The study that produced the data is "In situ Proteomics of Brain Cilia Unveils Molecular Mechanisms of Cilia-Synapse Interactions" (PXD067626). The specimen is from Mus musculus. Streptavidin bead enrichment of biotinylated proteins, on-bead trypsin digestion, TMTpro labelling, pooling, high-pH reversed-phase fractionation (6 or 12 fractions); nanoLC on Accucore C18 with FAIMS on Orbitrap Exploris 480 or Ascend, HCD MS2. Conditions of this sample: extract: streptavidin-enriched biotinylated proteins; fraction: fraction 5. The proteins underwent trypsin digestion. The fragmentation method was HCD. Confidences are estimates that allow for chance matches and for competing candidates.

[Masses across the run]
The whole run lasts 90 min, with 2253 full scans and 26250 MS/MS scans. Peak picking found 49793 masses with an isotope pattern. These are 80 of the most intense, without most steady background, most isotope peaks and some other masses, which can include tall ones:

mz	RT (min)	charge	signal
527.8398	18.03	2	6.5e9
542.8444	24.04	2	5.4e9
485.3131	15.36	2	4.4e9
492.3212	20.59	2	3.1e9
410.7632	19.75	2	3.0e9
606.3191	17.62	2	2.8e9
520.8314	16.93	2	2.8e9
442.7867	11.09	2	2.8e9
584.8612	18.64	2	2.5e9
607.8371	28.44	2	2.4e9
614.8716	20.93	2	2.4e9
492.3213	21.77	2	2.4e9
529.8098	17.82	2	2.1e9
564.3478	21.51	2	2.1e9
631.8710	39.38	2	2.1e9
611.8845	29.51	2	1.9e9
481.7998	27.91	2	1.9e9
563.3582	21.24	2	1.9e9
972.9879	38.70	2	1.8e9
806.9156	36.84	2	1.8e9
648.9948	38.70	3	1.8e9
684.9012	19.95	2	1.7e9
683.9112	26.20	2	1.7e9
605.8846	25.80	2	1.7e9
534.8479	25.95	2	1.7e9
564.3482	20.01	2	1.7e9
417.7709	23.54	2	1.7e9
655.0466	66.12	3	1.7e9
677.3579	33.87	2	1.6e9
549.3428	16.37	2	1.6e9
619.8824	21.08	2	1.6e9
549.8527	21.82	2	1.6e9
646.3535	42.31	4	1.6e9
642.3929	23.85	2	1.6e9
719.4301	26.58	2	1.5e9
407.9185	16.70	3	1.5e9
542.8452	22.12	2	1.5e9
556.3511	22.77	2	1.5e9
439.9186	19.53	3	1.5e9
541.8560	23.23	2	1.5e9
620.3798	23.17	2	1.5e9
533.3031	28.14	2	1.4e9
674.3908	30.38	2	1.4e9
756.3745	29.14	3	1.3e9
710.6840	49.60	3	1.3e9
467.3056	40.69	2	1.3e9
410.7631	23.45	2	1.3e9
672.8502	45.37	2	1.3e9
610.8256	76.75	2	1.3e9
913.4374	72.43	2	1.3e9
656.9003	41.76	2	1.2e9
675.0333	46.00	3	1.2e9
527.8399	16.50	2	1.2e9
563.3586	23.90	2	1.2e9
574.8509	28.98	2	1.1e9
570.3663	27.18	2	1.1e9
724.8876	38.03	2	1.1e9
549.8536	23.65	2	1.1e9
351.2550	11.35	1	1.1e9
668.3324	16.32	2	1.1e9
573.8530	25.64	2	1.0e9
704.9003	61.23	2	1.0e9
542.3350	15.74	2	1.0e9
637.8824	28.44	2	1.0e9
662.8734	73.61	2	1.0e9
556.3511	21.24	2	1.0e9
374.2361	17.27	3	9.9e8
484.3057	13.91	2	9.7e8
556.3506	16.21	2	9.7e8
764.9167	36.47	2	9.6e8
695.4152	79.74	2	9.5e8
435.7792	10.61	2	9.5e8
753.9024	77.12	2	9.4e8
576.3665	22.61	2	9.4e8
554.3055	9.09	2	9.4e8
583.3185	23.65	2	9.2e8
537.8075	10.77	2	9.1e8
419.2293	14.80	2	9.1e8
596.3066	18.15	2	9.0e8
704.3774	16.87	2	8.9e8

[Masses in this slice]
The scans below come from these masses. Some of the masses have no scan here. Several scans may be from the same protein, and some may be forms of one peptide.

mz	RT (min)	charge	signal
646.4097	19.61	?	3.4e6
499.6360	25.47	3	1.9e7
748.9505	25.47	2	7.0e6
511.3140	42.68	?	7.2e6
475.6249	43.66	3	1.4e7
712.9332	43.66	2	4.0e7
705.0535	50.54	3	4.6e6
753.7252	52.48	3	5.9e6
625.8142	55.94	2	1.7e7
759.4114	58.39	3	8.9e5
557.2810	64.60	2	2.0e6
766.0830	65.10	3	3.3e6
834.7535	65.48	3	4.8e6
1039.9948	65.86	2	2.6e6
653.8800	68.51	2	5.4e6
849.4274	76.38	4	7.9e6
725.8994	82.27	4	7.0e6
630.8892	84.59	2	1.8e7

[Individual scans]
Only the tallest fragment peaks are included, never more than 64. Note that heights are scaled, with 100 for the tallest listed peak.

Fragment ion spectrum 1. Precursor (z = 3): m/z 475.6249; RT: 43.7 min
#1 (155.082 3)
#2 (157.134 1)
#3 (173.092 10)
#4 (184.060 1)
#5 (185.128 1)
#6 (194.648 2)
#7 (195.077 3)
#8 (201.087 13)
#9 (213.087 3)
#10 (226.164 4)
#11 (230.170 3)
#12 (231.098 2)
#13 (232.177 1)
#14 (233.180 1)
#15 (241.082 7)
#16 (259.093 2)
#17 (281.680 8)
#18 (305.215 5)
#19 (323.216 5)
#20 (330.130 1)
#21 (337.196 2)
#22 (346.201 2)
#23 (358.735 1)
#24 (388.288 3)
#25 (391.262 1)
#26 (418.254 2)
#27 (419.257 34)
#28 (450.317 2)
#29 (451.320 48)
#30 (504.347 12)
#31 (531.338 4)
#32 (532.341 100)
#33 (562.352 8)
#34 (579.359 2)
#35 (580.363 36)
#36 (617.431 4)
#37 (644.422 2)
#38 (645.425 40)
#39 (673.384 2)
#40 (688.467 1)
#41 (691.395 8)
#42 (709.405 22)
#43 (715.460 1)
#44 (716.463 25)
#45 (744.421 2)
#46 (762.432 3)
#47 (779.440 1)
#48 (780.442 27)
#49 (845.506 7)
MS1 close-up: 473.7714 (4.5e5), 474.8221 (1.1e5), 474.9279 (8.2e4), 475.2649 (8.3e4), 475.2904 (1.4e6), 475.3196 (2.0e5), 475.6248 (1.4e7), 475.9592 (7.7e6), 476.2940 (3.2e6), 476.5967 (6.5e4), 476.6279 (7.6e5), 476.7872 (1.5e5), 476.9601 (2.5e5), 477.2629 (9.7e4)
Assignments: 451.320 = y1 +K(+304.21) | 226.164 = y1²⁺ | 580.363 = y2 +E | 709.405 = y3 +E | 780.442 = y4 +A | 419.257 = b1 +(+304.21)-N | 532.341 = b2 +L | 645.425 = b3 +L | 716.463 = b4 +A | 845.506 = b5 +E | 562.352 = y2-H2O | 281.680 = y2-H2O²⁺ | 691.395 = y3-H2O | 346.201 = y3-H2O²⁺ | 762.432 = y4-H2O | 391.262 = a1 | 504.347 = a2 | 617.431 = a3 | 688.467 = a4 | 157.134 = internal LA-CO | 173.092 = internal AE-CO | 185.128 = internal LA | 201.087 = internal AE | 231.098 = internal EE-CO | 241.082 = internal EE-H2O | 259.093 = internal EE | 330.130 = internal AEE | 305.215 = intact tag
Interpretation: (+304.21)-NLLAEEK(+304.21) - 99%

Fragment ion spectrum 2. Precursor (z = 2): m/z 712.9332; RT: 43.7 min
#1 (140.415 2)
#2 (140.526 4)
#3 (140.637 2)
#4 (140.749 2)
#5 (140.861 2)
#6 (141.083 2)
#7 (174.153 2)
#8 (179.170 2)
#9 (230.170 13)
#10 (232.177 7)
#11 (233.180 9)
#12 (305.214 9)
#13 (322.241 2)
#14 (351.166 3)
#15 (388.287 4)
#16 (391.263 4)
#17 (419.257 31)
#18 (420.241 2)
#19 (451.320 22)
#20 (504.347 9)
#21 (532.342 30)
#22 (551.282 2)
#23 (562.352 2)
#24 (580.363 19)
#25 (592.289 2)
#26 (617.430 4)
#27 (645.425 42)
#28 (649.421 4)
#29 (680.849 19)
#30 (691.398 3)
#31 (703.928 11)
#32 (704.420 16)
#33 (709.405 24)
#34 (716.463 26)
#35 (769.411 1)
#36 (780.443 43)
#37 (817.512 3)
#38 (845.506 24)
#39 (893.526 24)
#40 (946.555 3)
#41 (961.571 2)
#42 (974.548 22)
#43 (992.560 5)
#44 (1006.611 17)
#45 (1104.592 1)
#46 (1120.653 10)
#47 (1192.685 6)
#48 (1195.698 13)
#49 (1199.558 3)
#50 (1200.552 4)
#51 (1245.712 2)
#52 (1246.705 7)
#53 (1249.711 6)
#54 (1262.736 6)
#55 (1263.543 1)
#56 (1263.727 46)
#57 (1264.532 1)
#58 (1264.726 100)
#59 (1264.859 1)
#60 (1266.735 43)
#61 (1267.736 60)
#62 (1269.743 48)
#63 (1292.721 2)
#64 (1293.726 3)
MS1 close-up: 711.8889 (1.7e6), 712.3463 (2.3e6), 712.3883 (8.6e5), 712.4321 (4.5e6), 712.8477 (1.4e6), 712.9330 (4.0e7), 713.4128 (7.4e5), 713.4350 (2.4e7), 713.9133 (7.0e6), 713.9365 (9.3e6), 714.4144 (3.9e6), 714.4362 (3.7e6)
Same neutral mass as scan 1, at another charge and at about the same time. Recurring here: that scan's b2, b3, b4, b5, y1, y2, y3 and y4.
Assignments: 451.320 = y1 +K(+304.21) | 580.363 = y2 +E | 709.405 = y3 +E | 780.443 = y4 +A | 893.526 = y5 +L | 1006.611 = y6 +L | 419.257 = b1 +(+304.21)-N | 532.342 = b2 +L | 645.425 = b3 +L | 716.463 = b4 +A | 845.506 = b5 +E | 974.548 = b6 +E | 562.352 = y2-H2O | 691.398 = y3-H2O | 391.263 = a1 | 504.347 = a2 | 617.430 = a3 | 817.512 = a5 | 946.555 = a6 | 703.928 = p-H2O²⁺ | 704.420 = p-NH3²⁺ | 305.214 = intact tag
Interpretation: (+304.21)-NLLAEEK(+304.21) - 99%

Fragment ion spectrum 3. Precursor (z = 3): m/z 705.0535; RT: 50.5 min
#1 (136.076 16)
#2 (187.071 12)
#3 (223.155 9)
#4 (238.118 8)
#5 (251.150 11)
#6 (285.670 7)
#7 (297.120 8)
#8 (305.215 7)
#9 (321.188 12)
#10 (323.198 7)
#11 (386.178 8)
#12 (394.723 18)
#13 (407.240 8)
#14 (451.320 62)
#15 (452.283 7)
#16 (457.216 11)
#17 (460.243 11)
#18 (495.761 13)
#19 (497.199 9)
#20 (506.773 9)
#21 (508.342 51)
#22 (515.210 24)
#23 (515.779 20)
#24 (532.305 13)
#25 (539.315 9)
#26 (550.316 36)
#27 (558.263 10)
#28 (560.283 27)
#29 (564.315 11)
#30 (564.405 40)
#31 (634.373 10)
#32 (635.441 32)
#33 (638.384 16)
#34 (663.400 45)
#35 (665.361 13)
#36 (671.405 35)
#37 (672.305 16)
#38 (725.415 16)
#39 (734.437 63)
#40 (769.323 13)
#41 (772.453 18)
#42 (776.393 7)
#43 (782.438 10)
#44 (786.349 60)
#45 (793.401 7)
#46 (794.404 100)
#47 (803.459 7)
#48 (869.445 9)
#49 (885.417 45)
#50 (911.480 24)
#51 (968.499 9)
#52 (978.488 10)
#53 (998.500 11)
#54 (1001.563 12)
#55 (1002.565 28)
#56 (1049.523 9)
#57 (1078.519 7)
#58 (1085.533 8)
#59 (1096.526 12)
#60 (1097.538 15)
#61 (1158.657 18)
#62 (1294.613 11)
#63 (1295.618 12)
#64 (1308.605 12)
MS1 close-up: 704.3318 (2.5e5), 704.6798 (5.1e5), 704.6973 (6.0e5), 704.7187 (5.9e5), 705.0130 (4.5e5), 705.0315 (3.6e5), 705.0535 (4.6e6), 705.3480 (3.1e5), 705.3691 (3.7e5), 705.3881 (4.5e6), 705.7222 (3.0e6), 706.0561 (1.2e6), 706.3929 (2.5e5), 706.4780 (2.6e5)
Assignments: 451.320 = y1 +K(+304.21) | 564.405 = y2 +I | 635.441 = y3 +A | 564.315 = b2 +(+304.21)-C(+57.02)V | 665.361 = b3 +T | 794.404 = b4 +E | 978.488 = b6 +PS | 1049.523 = b7 +A | 1308.605 = b10 +GSD | 776.393 = b4-H2O | 515.210 = internal PSAGSD | 305.215 = intact tag
Interpretation: (+304.21)-C(+57.02)VTEPSAGSDVAAIK(+304.21) - 99%

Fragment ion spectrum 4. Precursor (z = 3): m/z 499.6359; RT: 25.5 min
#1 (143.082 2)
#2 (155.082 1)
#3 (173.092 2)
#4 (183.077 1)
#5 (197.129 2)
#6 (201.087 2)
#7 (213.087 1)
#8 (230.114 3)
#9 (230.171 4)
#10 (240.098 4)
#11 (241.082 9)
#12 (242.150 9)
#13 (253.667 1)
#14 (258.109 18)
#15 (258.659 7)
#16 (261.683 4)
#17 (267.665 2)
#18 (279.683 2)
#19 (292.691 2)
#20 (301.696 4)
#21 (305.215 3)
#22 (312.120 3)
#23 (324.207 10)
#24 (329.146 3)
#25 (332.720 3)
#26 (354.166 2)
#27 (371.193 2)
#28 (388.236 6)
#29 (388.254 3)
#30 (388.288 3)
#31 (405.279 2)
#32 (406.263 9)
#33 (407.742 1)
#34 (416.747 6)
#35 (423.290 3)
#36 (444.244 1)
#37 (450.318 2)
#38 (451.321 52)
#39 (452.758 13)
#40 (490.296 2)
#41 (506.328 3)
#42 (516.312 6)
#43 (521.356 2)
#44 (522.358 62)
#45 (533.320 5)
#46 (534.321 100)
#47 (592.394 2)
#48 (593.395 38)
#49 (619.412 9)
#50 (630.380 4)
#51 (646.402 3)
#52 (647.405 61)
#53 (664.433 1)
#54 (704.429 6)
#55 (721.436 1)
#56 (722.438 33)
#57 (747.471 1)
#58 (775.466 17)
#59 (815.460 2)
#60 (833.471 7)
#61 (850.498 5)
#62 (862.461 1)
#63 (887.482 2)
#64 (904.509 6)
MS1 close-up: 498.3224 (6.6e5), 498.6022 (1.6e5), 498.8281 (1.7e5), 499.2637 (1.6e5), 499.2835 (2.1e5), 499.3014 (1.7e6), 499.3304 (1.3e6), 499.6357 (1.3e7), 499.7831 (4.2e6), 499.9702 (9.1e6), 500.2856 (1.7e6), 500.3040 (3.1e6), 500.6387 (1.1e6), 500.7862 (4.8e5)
Assignments: 451.321 = y1 +K(+304.21) | 522.358 = y2 +A | 261.683 = y2²⁺ | 593.395 = y3 +A | 722.438 = y4 +E | 850.498 = y5 +Q | 406.263 = b1 +(+304.21)-T | 534.321 = b2 +Q | 647.405 = b3 +I | 775.466 = b4 +Q | 904.509 = b5 +E | 704.429 = y4-H2O | 833.471 = y5-NH3 | 416.747 = y5-H2O²⁺ | 516.312 = b2-H2O | 630.380 = b3-NH3 | 887.482 = b5-NH3 | 506.328 = a2 | 619.412 = a3 | 747.471 = a4 | 143.082 = internal AA | 173.092 = internal EA-CO | 183.077 = internal EA-H2O | 201.087 = internal EA | 230.114 = internal QE-CO | 240.098 = internal QE-H2O | 242.150 = internal QI | 258.109 = internal QE | 329.146 = internal QEA | 371.193 = internal IQE | 305.215 = intact tag
Interpretation: (+304.21)-TQIQEAAK(+304.21) - 99%

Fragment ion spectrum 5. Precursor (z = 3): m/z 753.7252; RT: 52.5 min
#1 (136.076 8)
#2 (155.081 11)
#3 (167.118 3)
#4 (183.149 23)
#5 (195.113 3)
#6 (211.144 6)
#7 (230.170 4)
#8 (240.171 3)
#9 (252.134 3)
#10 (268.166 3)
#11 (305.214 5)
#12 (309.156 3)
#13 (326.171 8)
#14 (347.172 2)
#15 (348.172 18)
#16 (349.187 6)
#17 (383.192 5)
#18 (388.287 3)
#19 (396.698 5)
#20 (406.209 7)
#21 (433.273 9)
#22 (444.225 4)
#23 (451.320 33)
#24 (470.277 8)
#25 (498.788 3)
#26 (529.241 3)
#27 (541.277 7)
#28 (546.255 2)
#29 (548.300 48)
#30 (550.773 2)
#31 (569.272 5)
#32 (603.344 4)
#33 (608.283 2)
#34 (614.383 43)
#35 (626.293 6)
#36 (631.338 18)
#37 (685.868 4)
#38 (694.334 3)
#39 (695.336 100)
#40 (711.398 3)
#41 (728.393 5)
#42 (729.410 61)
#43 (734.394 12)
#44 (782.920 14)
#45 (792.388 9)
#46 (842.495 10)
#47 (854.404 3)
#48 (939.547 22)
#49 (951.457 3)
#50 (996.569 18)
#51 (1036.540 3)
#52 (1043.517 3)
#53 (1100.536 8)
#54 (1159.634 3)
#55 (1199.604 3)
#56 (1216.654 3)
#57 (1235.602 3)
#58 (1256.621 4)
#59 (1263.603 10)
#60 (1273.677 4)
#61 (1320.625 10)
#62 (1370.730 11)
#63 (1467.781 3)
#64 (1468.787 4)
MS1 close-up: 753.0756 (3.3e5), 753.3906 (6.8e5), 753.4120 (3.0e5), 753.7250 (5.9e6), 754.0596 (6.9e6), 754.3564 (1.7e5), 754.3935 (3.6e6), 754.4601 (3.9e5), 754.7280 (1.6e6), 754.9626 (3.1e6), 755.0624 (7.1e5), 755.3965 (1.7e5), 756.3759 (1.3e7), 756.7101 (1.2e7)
Assignments: 451.320 = y1 +K(+304.21) | 614.383 = y2 +Y | 729.410 = y3 +D | 842.495 = y4 +I | 939.547 = y5 +P | 470.277 = y5²⁺ | 996.569 = y6 +G | 498.788 = y6²⁺ | 1159.634 = y7 +Y | 1216.654 = y8 +G | 1273.677 = y9 +G | 1370.730 = y10 +P | 685.868 = y10²⁺ | 1467.781 = y11 +P | 734.394 = y11²⁺ | 782.920 = y12²⁺ +P | 433.273 = b1 +(+304.21)-Q | 548.300 = b2 +D | 695.336 = b3 +M(+15.99) | 792.388 = b4 +P | 1043.517 = b7 +PPG | 1100.536 = b8 +G | 1263.603 = b9 +Y | 1320.625 = b10 +G | 711.398 = y3-H2O | 631.338 = b3-CH4SO | 728.393 = b4-CH4SO | 1036.540 = b8-CH4SO | 1199.604 = b9-CH4SO | 1256.621 = b10-CH4SO | 1235.602 = a9 | 155.081 = internal PG | 167.118 = internal PP-CO | 183.149 = internal PI-CO | 195.113 = internal PP | 211.144 = internal PI | 252.134 = internal PPG | 268.166 = internal GPI | 309.156 = internal PPGG | 326.171 = internal PID | 349.187 = internal PPPG | 383.192 = internal GPID | 406.209 = internal PPPGG | 529.241 = internal PPGGYG | 569.272 = internal PPPGGY | 136.076 = imm. Y | 305.214 = intact tag | 1468.787 = y11 13C
Interpretation: (+304.21)-QDM(+15.99)PPPGGYGPIDYK(+304.21) - 99%

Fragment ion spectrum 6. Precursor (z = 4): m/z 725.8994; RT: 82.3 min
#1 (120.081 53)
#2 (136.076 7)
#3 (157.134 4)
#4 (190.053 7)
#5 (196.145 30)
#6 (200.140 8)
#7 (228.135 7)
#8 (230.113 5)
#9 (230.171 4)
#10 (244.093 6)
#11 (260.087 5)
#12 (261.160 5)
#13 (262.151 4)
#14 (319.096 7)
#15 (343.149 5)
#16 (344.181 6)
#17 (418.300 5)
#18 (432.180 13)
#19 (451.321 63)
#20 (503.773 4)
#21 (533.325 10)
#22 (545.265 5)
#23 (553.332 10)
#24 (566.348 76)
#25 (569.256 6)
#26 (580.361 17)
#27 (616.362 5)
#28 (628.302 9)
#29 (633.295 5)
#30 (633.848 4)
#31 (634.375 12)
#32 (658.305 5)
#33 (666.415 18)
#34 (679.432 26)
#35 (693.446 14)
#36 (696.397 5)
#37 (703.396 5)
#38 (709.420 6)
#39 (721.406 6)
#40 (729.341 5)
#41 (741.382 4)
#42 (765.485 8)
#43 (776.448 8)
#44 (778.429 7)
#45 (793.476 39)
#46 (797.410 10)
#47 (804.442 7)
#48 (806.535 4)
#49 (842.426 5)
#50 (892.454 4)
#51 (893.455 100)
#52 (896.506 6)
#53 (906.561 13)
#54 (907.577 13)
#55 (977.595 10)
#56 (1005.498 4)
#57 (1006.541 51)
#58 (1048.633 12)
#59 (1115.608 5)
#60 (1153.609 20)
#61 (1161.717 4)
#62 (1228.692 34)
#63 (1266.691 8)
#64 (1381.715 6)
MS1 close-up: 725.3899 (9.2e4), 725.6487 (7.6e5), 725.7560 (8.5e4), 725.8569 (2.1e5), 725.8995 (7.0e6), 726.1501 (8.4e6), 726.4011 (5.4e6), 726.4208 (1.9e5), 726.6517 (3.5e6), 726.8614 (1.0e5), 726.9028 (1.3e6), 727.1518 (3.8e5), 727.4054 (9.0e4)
Assignments: 451.321 = y1 +K(+304.21) | 566.348 = y2 +D | 679.432 = y3 +L | 793.476 = y4 +N | 906.561 = y5 +I | 977.595 = y6 +A | 1048.633 = y7 +A | 1161.717 = y8 +L | 418.300 = b1 +(+304.21)-L | 533.325 = b2 +D | 634.375 = b3 +T | 721.406 = b4 +S | 778.429 = b5 +G | 893.455 = b6 +D | 1006.541 = b7 +L | 1153.609 = b8 +F | 1266.691 = b9 +L | 1381.715 = b10 +D | 776.448 = y4-NH3 | 616.362 = b3-H2O | 703.396 = b4-H2O | 200.140 = internal IN-CO | 228.135 = internal IN | 230.113 = internal QT | 244.093 = internal DQ | 260.087 = internal SGD | 261.160 = internal LF | 344.181 = internal TEL | 120.081 = imm. F
Interpretation: (+304.21)-LDTSGDLFLDQTELAAINLDK(+304.21) - 99%

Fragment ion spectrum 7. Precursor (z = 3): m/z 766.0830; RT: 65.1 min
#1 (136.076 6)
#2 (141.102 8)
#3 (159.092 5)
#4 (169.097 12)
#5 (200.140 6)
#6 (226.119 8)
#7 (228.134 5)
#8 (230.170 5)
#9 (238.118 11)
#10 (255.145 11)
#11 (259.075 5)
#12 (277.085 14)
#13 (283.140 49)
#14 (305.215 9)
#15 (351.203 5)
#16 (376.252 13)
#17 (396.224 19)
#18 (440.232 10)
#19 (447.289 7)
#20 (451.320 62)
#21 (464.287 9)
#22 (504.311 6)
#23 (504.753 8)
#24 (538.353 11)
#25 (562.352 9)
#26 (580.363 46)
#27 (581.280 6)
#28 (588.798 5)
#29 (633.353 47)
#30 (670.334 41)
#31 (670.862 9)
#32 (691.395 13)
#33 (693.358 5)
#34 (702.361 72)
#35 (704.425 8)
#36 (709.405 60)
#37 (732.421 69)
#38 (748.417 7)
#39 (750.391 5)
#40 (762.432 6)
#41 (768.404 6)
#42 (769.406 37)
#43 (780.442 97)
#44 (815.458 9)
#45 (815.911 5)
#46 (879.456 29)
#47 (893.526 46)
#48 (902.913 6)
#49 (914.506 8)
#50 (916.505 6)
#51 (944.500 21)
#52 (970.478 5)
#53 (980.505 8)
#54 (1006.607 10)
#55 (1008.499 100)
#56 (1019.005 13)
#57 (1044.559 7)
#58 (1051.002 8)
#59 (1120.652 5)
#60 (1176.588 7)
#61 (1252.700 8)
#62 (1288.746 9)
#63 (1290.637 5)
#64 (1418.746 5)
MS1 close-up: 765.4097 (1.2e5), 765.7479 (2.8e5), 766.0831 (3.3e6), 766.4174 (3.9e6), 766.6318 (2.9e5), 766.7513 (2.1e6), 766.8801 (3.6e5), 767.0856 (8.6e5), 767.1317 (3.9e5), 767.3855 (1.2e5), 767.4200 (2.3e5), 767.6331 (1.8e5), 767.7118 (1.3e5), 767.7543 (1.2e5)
Against scan 1, this peptide measures about 871.37 Da heavier. Recurring here: that scan's y1, y2, y3 and y4. Moved by the same mass: scan 1's b1 to 1290.637 (b10 here).
Assignments: 451.320 = y1 +K(+304.21) | 580.363 = y2 +E | 709.405 = y3 +E | 780.442 = y4 +A | 893.526 = y5 +L | 1006.607 = y6 +L | 1120.652 = y7 +N | 1288.746 = y9 +PA | 376.252 = b1 +(+304.21)-A | 447.289 = b2 +A | 504.311 = b3 +G | 633.353 = b4 +E | 732.421 = b5 +V | 879.456 = b6 +M(+15.99) | 1008.499 = b7 +E | 1176.588 = b9 +PA | 1290.637 = b10 +N | 562.352 = y2-H2O | 691.395 = y3-H2O | 762.432 = y4-H2O | 815.458 = b6-CH4SO | 944.500 = b7-CH4SO | 704.425 = a5 | 980.505 = a7 | 141.102 = internal PA-CO | 169.097 = internal PA | 200.140 = internal NL-CO | 228.134 = internal NL | 259.075 = internal M(+15.99)E-H2O | 277.085 = internal M(+15.99)E | 283.140 = internal PAN | 396.224 = internal PANL | 305.215 = intact tag
Interpretation: (+304.21)-AAGEVM(+15.99)EPANLLAEEK(+304.21) - 99%

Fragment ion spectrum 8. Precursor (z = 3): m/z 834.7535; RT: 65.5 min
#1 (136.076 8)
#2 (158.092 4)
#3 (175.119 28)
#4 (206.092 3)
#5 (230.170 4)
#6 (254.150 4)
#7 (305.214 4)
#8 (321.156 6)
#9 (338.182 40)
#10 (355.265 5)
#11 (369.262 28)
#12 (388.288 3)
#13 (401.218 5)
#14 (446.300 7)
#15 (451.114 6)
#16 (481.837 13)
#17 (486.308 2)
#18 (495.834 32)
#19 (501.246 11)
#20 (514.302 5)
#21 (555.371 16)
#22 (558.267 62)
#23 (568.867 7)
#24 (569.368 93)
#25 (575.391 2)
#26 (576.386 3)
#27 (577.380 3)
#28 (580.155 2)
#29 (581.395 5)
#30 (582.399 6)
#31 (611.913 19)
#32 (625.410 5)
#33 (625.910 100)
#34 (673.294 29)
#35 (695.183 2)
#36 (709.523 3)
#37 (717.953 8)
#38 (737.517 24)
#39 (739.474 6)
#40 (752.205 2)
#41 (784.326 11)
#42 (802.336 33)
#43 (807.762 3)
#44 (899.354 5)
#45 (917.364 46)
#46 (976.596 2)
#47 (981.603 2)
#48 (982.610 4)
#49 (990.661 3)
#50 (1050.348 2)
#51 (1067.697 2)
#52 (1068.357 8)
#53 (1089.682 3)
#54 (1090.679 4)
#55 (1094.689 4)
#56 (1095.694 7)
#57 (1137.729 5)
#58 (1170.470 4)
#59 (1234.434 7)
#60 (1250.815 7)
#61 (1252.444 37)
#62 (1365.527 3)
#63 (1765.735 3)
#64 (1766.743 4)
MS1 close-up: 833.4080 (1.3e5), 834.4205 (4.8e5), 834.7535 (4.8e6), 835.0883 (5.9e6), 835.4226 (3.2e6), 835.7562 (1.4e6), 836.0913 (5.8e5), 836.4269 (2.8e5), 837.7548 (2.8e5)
Assignments: 175.119 = y1 +R | 338.182 = y2 +Y | 501.246 = y3 +Y | 558.267 = y4 +G | 673.294 = y5 +D | 802.336 = y6 +E | 917.364 = y7 +D | 1068.357 = y8 +C(+47.98) | 1252.444 = y10 +PS | 1365.527 = y11 +I | 1765.735 = y15 | 737.517 = b1 +(+304.21)-K(+304.21) | 369.262 = b1²⁺ | 446.300 = b3²⁺ +PG | 990.661 = b4 +V | 495.834 = b4²⁺ | 1137.729 = b5 +F | 569.368 = b5²⁺ | 1250.815 = b6 +I | 625.910 = b6²⁺ | 717.953 = b8²⁺ +PS | 158.092 = y1-NH3 | 321.156 = y2-NH3 | 784.326 = y6-H2O | 899.354 = y7-H2O | 1050.348 = y8-H2O | 1234.434 = y10-H2O | 709.523 = a1 | 254.150 = internal PGV | 401.218 = internal PGVF | 451.114 = internal PSC(+47.98)D | 514.302 = internal PGVFI | 580.155 = internal PSC(+47.98)DE | 695.183 = internal PSC(+47.98)DED | 136.076 = imm. Y | 305.214 = intact tag | 1766.743 = y15 13C
Interpretation: (+304.21)-K(+304.21)PGVFIPSC(+47.98)DEDGYYR - 90%

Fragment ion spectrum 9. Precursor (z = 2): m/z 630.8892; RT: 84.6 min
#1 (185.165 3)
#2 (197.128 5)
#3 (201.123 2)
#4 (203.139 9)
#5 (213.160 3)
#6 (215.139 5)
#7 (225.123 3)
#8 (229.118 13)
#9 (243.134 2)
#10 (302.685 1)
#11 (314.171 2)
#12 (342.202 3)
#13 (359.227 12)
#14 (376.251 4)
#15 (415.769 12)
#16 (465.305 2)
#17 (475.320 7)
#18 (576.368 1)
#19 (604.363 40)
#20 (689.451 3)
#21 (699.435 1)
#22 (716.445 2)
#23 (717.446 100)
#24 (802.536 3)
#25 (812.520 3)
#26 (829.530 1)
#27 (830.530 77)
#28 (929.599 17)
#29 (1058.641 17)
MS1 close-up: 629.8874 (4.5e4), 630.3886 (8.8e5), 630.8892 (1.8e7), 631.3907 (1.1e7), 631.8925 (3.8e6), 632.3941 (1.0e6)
Assignments: 203.139 = y2 +LA | 376.251 = b1 +(+304.21)-A | 475.320 = b2 +V | 604.363 = b3 +E | 717.446 = b4 +L | 830.530 = b5 +L | 929.599 = b6 +V | 1058.641 = b7 +E | 314.171 = y3-H2O | 699.435 = b4-H2O | 812.520 = b5-H2O | 576.368 = a3 | 689.451 = a4 | 802.536 = a5 | 185.165 = internal LV-CO | 201.123 = internal VE-CO | 213.160 = internal LV | 215.139 = internal EL-CO | 225.123 = internal EL-H2O | 229.118 = internal VE | 243.134 = internal EL | 342.202 = internal VEL
Interpretation: (+304.21)-AVELLVELA - 99%

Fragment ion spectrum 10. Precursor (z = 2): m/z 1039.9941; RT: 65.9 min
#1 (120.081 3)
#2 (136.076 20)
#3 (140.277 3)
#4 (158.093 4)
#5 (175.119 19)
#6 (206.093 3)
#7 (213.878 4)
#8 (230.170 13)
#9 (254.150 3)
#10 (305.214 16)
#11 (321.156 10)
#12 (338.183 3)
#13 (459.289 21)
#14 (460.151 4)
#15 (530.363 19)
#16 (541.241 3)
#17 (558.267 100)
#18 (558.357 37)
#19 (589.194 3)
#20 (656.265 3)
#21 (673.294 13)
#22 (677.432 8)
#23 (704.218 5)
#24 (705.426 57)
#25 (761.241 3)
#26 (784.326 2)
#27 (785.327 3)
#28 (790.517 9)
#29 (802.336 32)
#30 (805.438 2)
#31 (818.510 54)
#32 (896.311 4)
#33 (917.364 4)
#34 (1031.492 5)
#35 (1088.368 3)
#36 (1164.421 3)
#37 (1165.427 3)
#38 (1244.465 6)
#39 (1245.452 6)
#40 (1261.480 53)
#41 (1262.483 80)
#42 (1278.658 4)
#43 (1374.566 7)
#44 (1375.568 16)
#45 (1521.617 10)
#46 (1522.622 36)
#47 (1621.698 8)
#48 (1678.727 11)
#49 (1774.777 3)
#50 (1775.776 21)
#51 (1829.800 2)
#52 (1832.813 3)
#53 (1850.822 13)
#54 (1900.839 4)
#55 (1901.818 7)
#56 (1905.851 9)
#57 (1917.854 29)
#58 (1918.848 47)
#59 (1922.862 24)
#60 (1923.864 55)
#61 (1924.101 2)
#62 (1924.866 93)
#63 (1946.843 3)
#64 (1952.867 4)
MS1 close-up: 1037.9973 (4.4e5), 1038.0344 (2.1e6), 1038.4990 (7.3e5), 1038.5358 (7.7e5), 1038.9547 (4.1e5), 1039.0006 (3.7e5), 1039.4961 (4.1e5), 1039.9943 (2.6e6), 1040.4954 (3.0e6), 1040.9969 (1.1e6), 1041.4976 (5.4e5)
Against scan 8, the neutral mass is about 423.27 Da lighter. The peaks in common include that scan's y1, y2, y4, y5, y6 and y7.
Assignments: 175.119 = y1 +R | 338.183 = y2 +Y | 558.267 = y4 +GY | 673.294 = y5 +D | 802.336 = y6 +E | 917.364 = y7 +D | 1164.421 = y9 +SC(+57.02) | 1261.480 = y10 +P | 1374.566 = y11 +I | 459.289 = b2 +(+304.21)-PG | 558.357 = b3 +V | 705.426 = b4 +F | 818.510 = b5 +I | 158.093 = y1-NH3 | 321.156 = y2-NH3 | 541.241 = y4-NH3 | 656.265 = y5-NH3 | 784.326 = y6-H2O | 530.363 = a3 | 677.432 = a4 | 790.517 = a5 | 460.151 = internal PSC(+57.02)D | 589.194 = internal PSC(+57.02)DE | 704.218 = internal PSC(+57.02)DED | 120.081 = imm. F | 136.076 = imm. Y | 305.214 = intact tag | 1165.427 = y9 13C | 1262.483 = y10 13C
Interpretation: (+304.21)-PGVFIPSC(+57.02)DEDGYYR - 99%

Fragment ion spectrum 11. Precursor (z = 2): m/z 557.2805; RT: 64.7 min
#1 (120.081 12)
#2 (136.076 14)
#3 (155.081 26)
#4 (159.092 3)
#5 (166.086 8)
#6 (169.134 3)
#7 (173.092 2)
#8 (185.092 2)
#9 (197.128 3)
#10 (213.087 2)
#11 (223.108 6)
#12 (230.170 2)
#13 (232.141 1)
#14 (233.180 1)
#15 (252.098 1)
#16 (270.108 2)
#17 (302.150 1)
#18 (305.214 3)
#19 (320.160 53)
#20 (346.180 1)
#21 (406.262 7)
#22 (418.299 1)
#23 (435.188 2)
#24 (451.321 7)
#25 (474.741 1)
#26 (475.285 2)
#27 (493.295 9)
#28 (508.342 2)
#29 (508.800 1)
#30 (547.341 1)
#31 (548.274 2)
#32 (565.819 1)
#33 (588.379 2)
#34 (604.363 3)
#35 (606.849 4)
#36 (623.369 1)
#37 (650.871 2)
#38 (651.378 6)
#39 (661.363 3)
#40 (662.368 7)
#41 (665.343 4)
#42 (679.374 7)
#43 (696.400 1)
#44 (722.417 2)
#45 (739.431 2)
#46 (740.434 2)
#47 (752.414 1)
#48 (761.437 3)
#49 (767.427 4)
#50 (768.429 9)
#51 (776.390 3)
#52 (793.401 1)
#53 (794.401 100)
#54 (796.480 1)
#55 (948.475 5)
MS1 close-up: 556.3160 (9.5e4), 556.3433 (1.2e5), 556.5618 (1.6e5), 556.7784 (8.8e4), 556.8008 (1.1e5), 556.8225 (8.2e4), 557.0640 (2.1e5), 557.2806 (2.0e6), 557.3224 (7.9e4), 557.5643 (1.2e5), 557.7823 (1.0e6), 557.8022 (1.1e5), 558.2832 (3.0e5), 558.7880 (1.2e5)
Assignments: 166.086 = y1 +F | 223.108 = y2 +G | 320.160 = y3 +P | 435.188 = y4 +D | 406.262 = b1 +(+304.21)-T | 493.295 = b2 +S | 679.374 = b3 +W | 794.401 = b4 +D | 948.475 = b6 +PG | 302.150 = y3-H2O | 475.285 = b2-H2O | 661.363 = b3-H2O | 776.390 = b4-H2O | 651.378 = a3 | 548.274 = p-H2O²⁺ | 155.081 = internal PG | 185.092 = internal DP-CO | 213.087 = internal DP | 270.108 = internal DPG | 120.081 = imm. F | 159.092 = imm. W | 305.214 = intact tag
Interpretation: (+304.21)-TSWDPGF - 99%

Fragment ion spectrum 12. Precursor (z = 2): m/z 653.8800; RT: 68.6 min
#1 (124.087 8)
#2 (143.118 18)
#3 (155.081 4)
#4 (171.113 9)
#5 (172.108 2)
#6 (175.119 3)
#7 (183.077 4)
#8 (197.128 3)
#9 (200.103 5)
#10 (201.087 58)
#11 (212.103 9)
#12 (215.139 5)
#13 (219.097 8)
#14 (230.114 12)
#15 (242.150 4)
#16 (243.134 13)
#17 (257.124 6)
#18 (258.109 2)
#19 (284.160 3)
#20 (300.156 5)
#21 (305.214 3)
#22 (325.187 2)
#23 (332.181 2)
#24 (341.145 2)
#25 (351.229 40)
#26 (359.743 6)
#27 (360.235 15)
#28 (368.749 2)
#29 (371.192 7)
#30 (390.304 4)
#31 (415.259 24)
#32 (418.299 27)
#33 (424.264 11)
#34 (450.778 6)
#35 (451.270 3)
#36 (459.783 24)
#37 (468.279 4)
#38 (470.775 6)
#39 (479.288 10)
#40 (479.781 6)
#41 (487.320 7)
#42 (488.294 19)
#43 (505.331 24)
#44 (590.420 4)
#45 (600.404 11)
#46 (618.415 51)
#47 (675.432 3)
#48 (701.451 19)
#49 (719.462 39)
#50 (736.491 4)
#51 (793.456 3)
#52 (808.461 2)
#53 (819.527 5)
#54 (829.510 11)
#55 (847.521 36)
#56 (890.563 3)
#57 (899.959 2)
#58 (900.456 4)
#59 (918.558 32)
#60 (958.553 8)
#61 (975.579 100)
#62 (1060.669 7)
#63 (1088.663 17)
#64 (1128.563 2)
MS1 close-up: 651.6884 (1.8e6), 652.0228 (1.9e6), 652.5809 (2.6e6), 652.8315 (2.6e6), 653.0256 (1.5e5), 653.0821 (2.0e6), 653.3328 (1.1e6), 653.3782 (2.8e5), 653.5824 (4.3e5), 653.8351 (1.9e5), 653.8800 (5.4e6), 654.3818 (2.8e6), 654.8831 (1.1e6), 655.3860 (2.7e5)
Assignments: 219.097 = y2 +EA | 332.181 = y3 +L | 418.299 = b1 +(+304.21)-I | 505.331 = b2 +S | 618.415 = b3 +L | 719.462 = b4 +T | 847.521 = b5 +Q | 918.558 = b6 +A | 975.579 = b7 +G | 1088.663 = b8 +L | 201.087 = y2-H2O | 371.192 = y4-H2O | 487.320 = b2-H2O | 600.404 = b3-H2O | 701.451 = b4-H2O | 829.510 = b5-H2O | 958.553 = b7-NH3 | 390.304 = a1 | 590.420 = a3 | 819.527 = a5 | 890.563 = a6 | 1060.669 = a8 | 143.118 = internal GL-CO | 171.113 = internal GL | 172.108 = internal QA-CO | 197.128 = internal LT-H2O | 200.103 = internal QA | 212.103 = internal TQ-H2O | 215.139 = internal LT | 230.114 = internal TQ | 242.150 = internal AGL | 243.134 = internal LE | 257.124 = internal QAG | 300.156 = internal GLE | 305.214 = intact tag
Interpretation: (+304.21)-ISLTQAGLEA - 99%

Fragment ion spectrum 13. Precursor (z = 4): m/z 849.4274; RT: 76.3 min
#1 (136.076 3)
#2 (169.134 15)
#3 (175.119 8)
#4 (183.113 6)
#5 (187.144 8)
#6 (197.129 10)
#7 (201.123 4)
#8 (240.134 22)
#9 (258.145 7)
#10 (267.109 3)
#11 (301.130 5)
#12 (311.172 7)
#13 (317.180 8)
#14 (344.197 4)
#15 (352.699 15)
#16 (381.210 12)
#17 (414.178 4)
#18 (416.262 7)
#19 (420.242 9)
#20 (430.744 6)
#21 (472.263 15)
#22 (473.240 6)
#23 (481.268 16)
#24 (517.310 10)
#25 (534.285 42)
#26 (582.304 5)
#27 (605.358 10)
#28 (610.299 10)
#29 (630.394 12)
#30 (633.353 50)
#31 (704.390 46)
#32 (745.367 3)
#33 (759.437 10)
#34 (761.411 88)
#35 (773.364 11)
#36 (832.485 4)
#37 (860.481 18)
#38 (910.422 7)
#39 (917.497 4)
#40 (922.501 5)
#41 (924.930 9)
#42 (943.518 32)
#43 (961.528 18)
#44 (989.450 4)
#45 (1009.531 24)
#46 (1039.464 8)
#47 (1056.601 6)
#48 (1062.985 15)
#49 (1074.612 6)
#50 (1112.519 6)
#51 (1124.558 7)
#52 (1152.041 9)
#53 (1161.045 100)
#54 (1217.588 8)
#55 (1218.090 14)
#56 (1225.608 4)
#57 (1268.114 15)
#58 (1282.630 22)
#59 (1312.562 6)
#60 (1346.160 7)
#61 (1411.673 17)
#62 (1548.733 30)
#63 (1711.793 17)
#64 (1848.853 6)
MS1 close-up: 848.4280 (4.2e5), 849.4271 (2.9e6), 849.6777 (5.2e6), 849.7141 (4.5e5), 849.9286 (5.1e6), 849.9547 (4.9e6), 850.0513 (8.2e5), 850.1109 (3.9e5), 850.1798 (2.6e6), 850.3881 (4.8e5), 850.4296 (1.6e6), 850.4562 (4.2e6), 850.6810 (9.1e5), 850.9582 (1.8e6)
Assignments: 175.119 = y1 +R | 416.262 = y4 +GLA | 517.310 = y5 +T | 630.394 = y6 +L | 759.437 = y7 +E | 922.501 = y8 +Y | 1009.531 = y9 +S | 1124.558 = y10 +D | 1225.608 = y11 +T | 1282.630 = y12 +G | 1411.673 = y13 +E | 1548.733 = y14 +H | 1711.793 = y15 +Y | 1848.853 = y16 +H | 924.930 = y16²⁺ | 989.450 = y17²⁺ +E | 1062.985 = y18²⁺ +F | 1112.519 = y19²⁺ +V | 1161.045 = y20²⁺ +P | 1217.588 = y21²⁺ +L | 1268.114 = y22²⁺ +T | 1346.160 = y24²⁺ +GV | 420.242 = b1 +(+304.21)-D | 534.285 = b2 +N | 633.353 = b3 +V | 704.390 = b4 +A | 761.411 = b5 +G | 860.481 = b6 +V | 961.528 = b7 +T | 1074.612 = b8 +L | 1152.041 = y20-H2O²⁺ | 943.518 = b7-H2O | 1056.601 = b8-H2O | 605.358 = a3 | 832.485 = a6 | 169.134 = internal PV-CO | 183.113 = internal VT-H2O | 197.129 = internal PV | 201.123 = internal VT | 240.134 = internal GVT-H2O | 258.145 = internal GVT | 267.109 = internal EH | 301.130 = internal HY | 344.197 = internal PVF | 414.178 = internal FEH | 473.240 = internal PVFE | 610.299 = internal PVFEH | 773.364 = internal PVFEHY | 136.076 = imm. Y | 1218.090 = y21²⁺ 13C
Interpretation: (+304.21)-DNVAGVTLPVFEHYHEGTDSYELTGLAR - 99%

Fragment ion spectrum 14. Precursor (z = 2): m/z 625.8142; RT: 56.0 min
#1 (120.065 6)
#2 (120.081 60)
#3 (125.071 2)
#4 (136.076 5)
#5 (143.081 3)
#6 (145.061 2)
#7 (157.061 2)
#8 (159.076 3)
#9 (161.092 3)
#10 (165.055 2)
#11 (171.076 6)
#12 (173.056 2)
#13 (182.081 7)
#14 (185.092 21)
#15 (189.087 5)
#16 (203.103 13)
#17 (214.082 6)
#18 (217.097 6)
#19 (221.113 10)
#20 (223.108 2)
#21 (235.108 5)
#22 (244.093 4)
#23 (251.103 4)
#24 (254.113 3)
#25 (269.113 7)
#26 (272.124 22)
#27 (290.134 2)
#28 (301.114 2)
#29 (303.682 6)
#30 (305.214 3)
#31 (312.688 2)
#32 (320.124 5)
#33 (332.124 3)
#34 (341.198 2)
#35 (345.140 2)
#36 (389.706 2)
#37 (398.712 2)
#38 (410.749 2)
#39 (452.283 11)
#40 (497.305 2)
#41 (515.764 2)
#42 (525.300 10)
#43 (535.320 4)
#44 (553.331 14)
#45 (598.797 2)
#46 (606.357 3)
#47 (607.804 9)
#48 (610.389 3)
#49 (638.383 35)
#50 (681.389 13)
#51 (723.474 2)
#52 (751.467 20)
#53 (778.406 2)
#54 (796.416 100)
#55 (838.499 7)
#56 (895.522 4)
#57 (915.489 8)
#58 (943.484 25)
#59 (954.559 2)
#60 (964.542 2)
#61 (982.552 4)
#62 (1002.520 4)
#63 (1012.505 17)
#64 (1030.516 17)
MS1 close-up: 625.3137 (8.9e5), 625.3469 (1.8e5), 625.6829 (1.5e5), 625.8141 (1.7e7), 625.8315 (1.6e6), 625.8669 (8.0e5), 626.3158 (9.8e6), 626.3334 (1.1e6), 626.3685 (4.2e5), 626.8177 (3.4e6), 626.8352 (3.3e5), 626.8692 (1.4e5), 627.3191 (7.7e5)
Assignments: 120.065 = y1 +T | 221.113 = y2 +T | 452.283 = b1 +(+304.21)-F | 553.331 = b2 +T | 681.389 = b4 +AG | 796.416 = b5 +D | 943.484 = b6 +F | 1030.516 = b7 +S | 203.103 = y2-H2O | 290.134 = y3-H2O | 535.320 = b2-H2O | 606.357 = b3-H2O | 778.406 = b5-H2O | 1012.505 = b7-H2O | 915.489 = a6 | 1002.520 = a7 | 145.061 = internal GD-CO | 161.092 = internal ST-CO | 171.076 = internal ST-H2O | 173.056 = internal GD | 189.087 = internal ST | 217.097 = internal FS-H2O | 235.108 = internal FS | 244.093 = internal AGD | 320.124 = internal GDF | 345.140 = internal TAGD | 120.081 = imm. F | 305.214 = intact tag
Interpretation: (+304.21)-FTAGDFSTT - 99%

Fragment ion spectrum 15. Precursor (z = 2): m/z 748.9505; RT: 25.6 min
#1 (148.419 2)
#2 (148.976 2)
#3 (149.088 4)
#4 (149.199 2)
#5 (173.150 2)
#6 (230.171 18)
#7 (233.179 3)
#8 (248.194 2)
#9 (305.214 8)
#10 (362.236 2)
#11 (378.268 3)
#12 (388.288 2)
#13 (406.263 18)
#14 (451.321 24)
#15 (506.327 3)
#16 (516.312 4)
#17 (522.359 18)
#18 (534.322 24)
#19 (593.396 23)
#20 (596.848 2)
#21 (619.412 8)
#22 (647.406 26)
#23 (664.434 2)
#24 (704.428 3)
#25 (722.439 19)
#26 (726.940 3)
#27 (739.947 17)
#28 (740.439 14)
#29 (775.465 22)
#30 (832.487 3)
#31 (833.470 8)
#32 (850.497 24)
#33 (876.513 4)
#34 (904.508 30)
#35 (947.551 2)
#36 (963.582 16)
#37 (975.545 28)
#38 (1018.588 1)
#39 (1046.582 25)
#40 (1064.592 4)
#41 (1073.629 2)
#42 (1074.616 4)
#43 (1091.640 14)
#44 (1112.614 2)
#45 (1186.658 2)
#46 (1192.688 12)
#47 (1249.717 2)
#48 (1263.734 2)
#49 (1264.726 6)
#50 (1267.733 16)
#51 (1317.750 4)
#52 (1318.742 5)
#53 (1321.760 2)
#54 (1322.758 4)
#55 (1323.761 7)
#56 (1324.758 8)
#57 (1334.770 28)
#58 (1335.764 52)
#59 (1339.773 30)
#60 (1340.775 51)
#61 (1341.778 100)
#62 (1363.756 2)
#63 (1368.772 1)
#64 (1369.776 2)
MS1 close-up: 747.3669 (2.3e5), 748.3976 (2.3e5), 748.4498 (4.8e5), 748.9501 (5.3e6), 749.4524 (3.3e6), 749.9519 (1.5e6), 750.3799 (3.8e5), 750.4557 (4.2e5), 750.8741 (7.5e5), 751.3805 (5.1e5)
The same neutral mass as scan 4, at another charge and at about the same time. The peaks in common include scan 4's b3, b4, b5, y1, y2, y3, y4 and y5.
Assignments: 451.321 = y1 +K(+304.21) | 522.359 = y2 +A | 593.396 = y3 +A | 722.439 = y4 +E | 850.497 = y5 +Q | 963.582 = y6 +I | 1091.640 = y7 +Q | 406.263 = b1 +(+304.21)-T | 534.322 = b2 +Q | 647.406 = b3 +I | 775.465 = b4 +Q | 904.508 = b5 +E | 975.545 = b6 +A | 1046.582 = b7 +A | 704.428 = y4-H2O | 832.487 = y5-H2O | 833.470 = y5-NH3 | 1073.629 = y7-H2O | 1074.616 = y7-NH3 | 516.312 = b2-H2O | 378.268 = a1 | 506.327 = a2 | 619.412 = a3 | 876.513 = a5 | 947.551 = a6 | 1018.588 = a7 | 739.947 = p-H2O²⁺ | 740.439 = p-NH3²⁺ | 305.214 = intact tag
Interpretation: (+304.21)-TQIQEAAK(+304.21) - 99%

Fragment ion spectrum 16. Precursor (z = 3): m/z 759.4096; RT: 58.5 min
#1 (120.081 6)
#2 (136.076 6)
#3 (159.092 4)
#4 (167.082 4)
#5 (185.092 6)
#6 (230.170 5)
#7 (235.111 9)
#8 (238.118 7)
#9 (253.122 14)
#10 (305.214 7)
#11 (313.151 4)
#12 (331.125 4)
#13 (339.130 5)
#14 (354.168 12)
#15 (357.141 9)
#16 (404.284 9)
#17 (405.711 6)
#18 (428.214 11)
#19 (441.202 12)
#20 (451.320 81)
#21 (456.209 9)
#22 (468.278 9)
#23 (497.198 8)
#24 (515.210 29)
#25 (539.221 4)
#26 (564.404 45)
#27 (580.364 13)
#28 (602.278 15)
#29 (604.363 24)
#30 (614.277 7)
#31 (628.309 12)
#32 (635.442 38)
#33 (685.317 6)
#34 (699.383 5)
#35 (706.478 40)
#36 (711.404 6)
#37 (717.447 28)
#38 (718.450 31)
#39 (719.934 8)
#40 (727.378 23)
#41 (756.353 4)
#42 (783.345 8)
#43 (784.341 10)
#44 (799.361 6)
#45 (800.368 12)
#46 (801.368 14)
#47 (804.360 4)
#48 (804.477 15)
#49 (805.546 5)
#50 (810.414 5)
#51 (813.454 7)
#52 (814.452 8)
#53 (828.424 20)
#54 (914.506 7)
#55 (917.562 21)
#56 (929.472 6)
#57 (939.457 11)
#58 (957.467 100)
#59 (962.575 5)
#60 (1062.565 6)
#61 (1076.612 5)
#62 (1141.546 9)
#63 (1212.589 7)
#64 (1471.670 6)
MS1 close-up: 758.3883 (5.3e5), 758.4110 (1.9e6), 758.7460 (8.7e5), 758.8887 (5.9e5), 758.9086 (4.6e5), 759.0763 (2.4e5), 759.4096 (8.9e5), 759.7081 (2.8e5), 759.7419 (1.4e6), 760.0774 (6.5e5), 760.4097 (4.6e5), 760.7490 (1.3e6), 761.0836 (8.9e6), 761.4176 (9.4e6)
Compared with scan 3, the neutral mass is about 163.07 Da heavier. Recurring here: scan 3's y1, y2 and y3. Moved by the same mass: scan 3's b2 to 727.378 (b3 here), b3 to 828.424 (b4 here), b4 to 957.467 (b5 here), b6 to 1141.546 (b7 here), b7 to 1212.589 (b8 here).
Assignments: 451.320 = y1 +K(+304.21) | 564.404 = y2 +I | 635.442 = y3 +A | 706.478 = y4 +A | 805.546 = y5 +V | 468.278 = b1 +(+304.21)-Y | 628.309 = b2 +C(+57.02) | 727.378 = b3 +V | 828.424 = b4 +T | 957.467 = b5 +E | 1141.546 = b7 +PS | 1212.589 = b8 +A | 1471.670 = b11 +GSD | 810.414 = b4-H2O | 939.457 = b5-H2O | 699.383 = a3 | 929.472 = a5 | 167.082 = internal PS-H2O | 185.092 = internal PS | 313.151 = internal PSAG | 331.125 = internal AGSD | 515.210 = internal PSAGSD | 136.076 = imm. Y | 305.214 = intact tag
Interpretation: (+304.21)-YC(+57.02)VTEPSAGSDVAAIK(+304.21) - 99%

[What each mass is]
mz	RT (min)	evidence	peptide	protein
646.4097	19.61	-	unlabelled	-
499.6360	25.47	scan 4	(+304.21)-TQIQEAAK(+304.21)	Spock2
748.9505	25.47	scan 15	(+304.21)-TQIQEAAK(+304.21)	Spock2
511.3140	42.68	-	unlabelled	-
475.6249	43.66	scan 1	(+304.21)-NLLAEEK(+304.21)	Atp6v1d
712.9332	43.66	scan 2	(+304.21)-NLLAEEK(+304.21)	Atp6v1d
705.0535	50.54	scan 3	(+304.21)-C(+57.02)VTEPSAGSDVAAIK(+304.21)	Acadm
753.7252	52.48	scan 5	(+304.21)-QDM(+15.99)PPPGGYGPIDYK(+304.21)	Ndufa13
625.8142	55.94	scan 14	(+304.21)-FTAGDFSTT	Atp6v1d
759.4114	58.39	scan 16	(+304.21)-YC(+57.02)VTEPSAGSDVAAIK(+304.21)	Acadm
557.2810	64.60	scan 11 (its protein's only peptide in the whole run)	(+304.21)-TSWDPGF	Mtif2 (rests on one peptide)
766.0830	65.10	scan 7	(+304.21)-AAGEVM(+15.99)EPANLLAEEK(+304.21)	Atp6v1d
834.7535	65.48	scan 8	(+304.21)-K(+304.21)PGVFIPSC(+47.98)DEDGYYR	Spock2
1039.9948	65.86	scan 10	(+304.21)-PGVFIPSC(+57.02)DEDGYYR	Spock2
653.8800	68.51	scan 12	(+304.21)-ISLTQAGLEA	Psmd5
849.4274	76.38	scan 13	(+304.21)-DNVAGVTLPVFEHYHEGTDSYELTGLAR	Atp6v1d
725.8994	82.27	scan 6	(+304.21)-LDTSGDLFLDQTELAAINLDK(+304.21)	Spock2
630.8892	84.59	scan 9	(+304.21)-AVELLVELA	Atp6v1d

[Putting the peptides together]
- Scans 1, 2, 7, 9, 13 and 14: 5 peptides of V-type proton ATPase subunit D (Atp6v1d, P57746). These scans cover residues 74-82, 99-126, 141-149 and 225-240 of its 247 residues.
- Scans 3 and 16: 2 peptides of Medium-chain specific acyl-CoA dehydrogenase, mitochondrial (Acadm, P45952). These scans cover residues 158-173 of its 421 residues.
- Scans 4, 6, 8, 10 and 15: 4 peptides of Testican-2 (Spock2, Q9ER58). These scans cover residues 256-276, 319-326 and 328-343 of its 423 residues.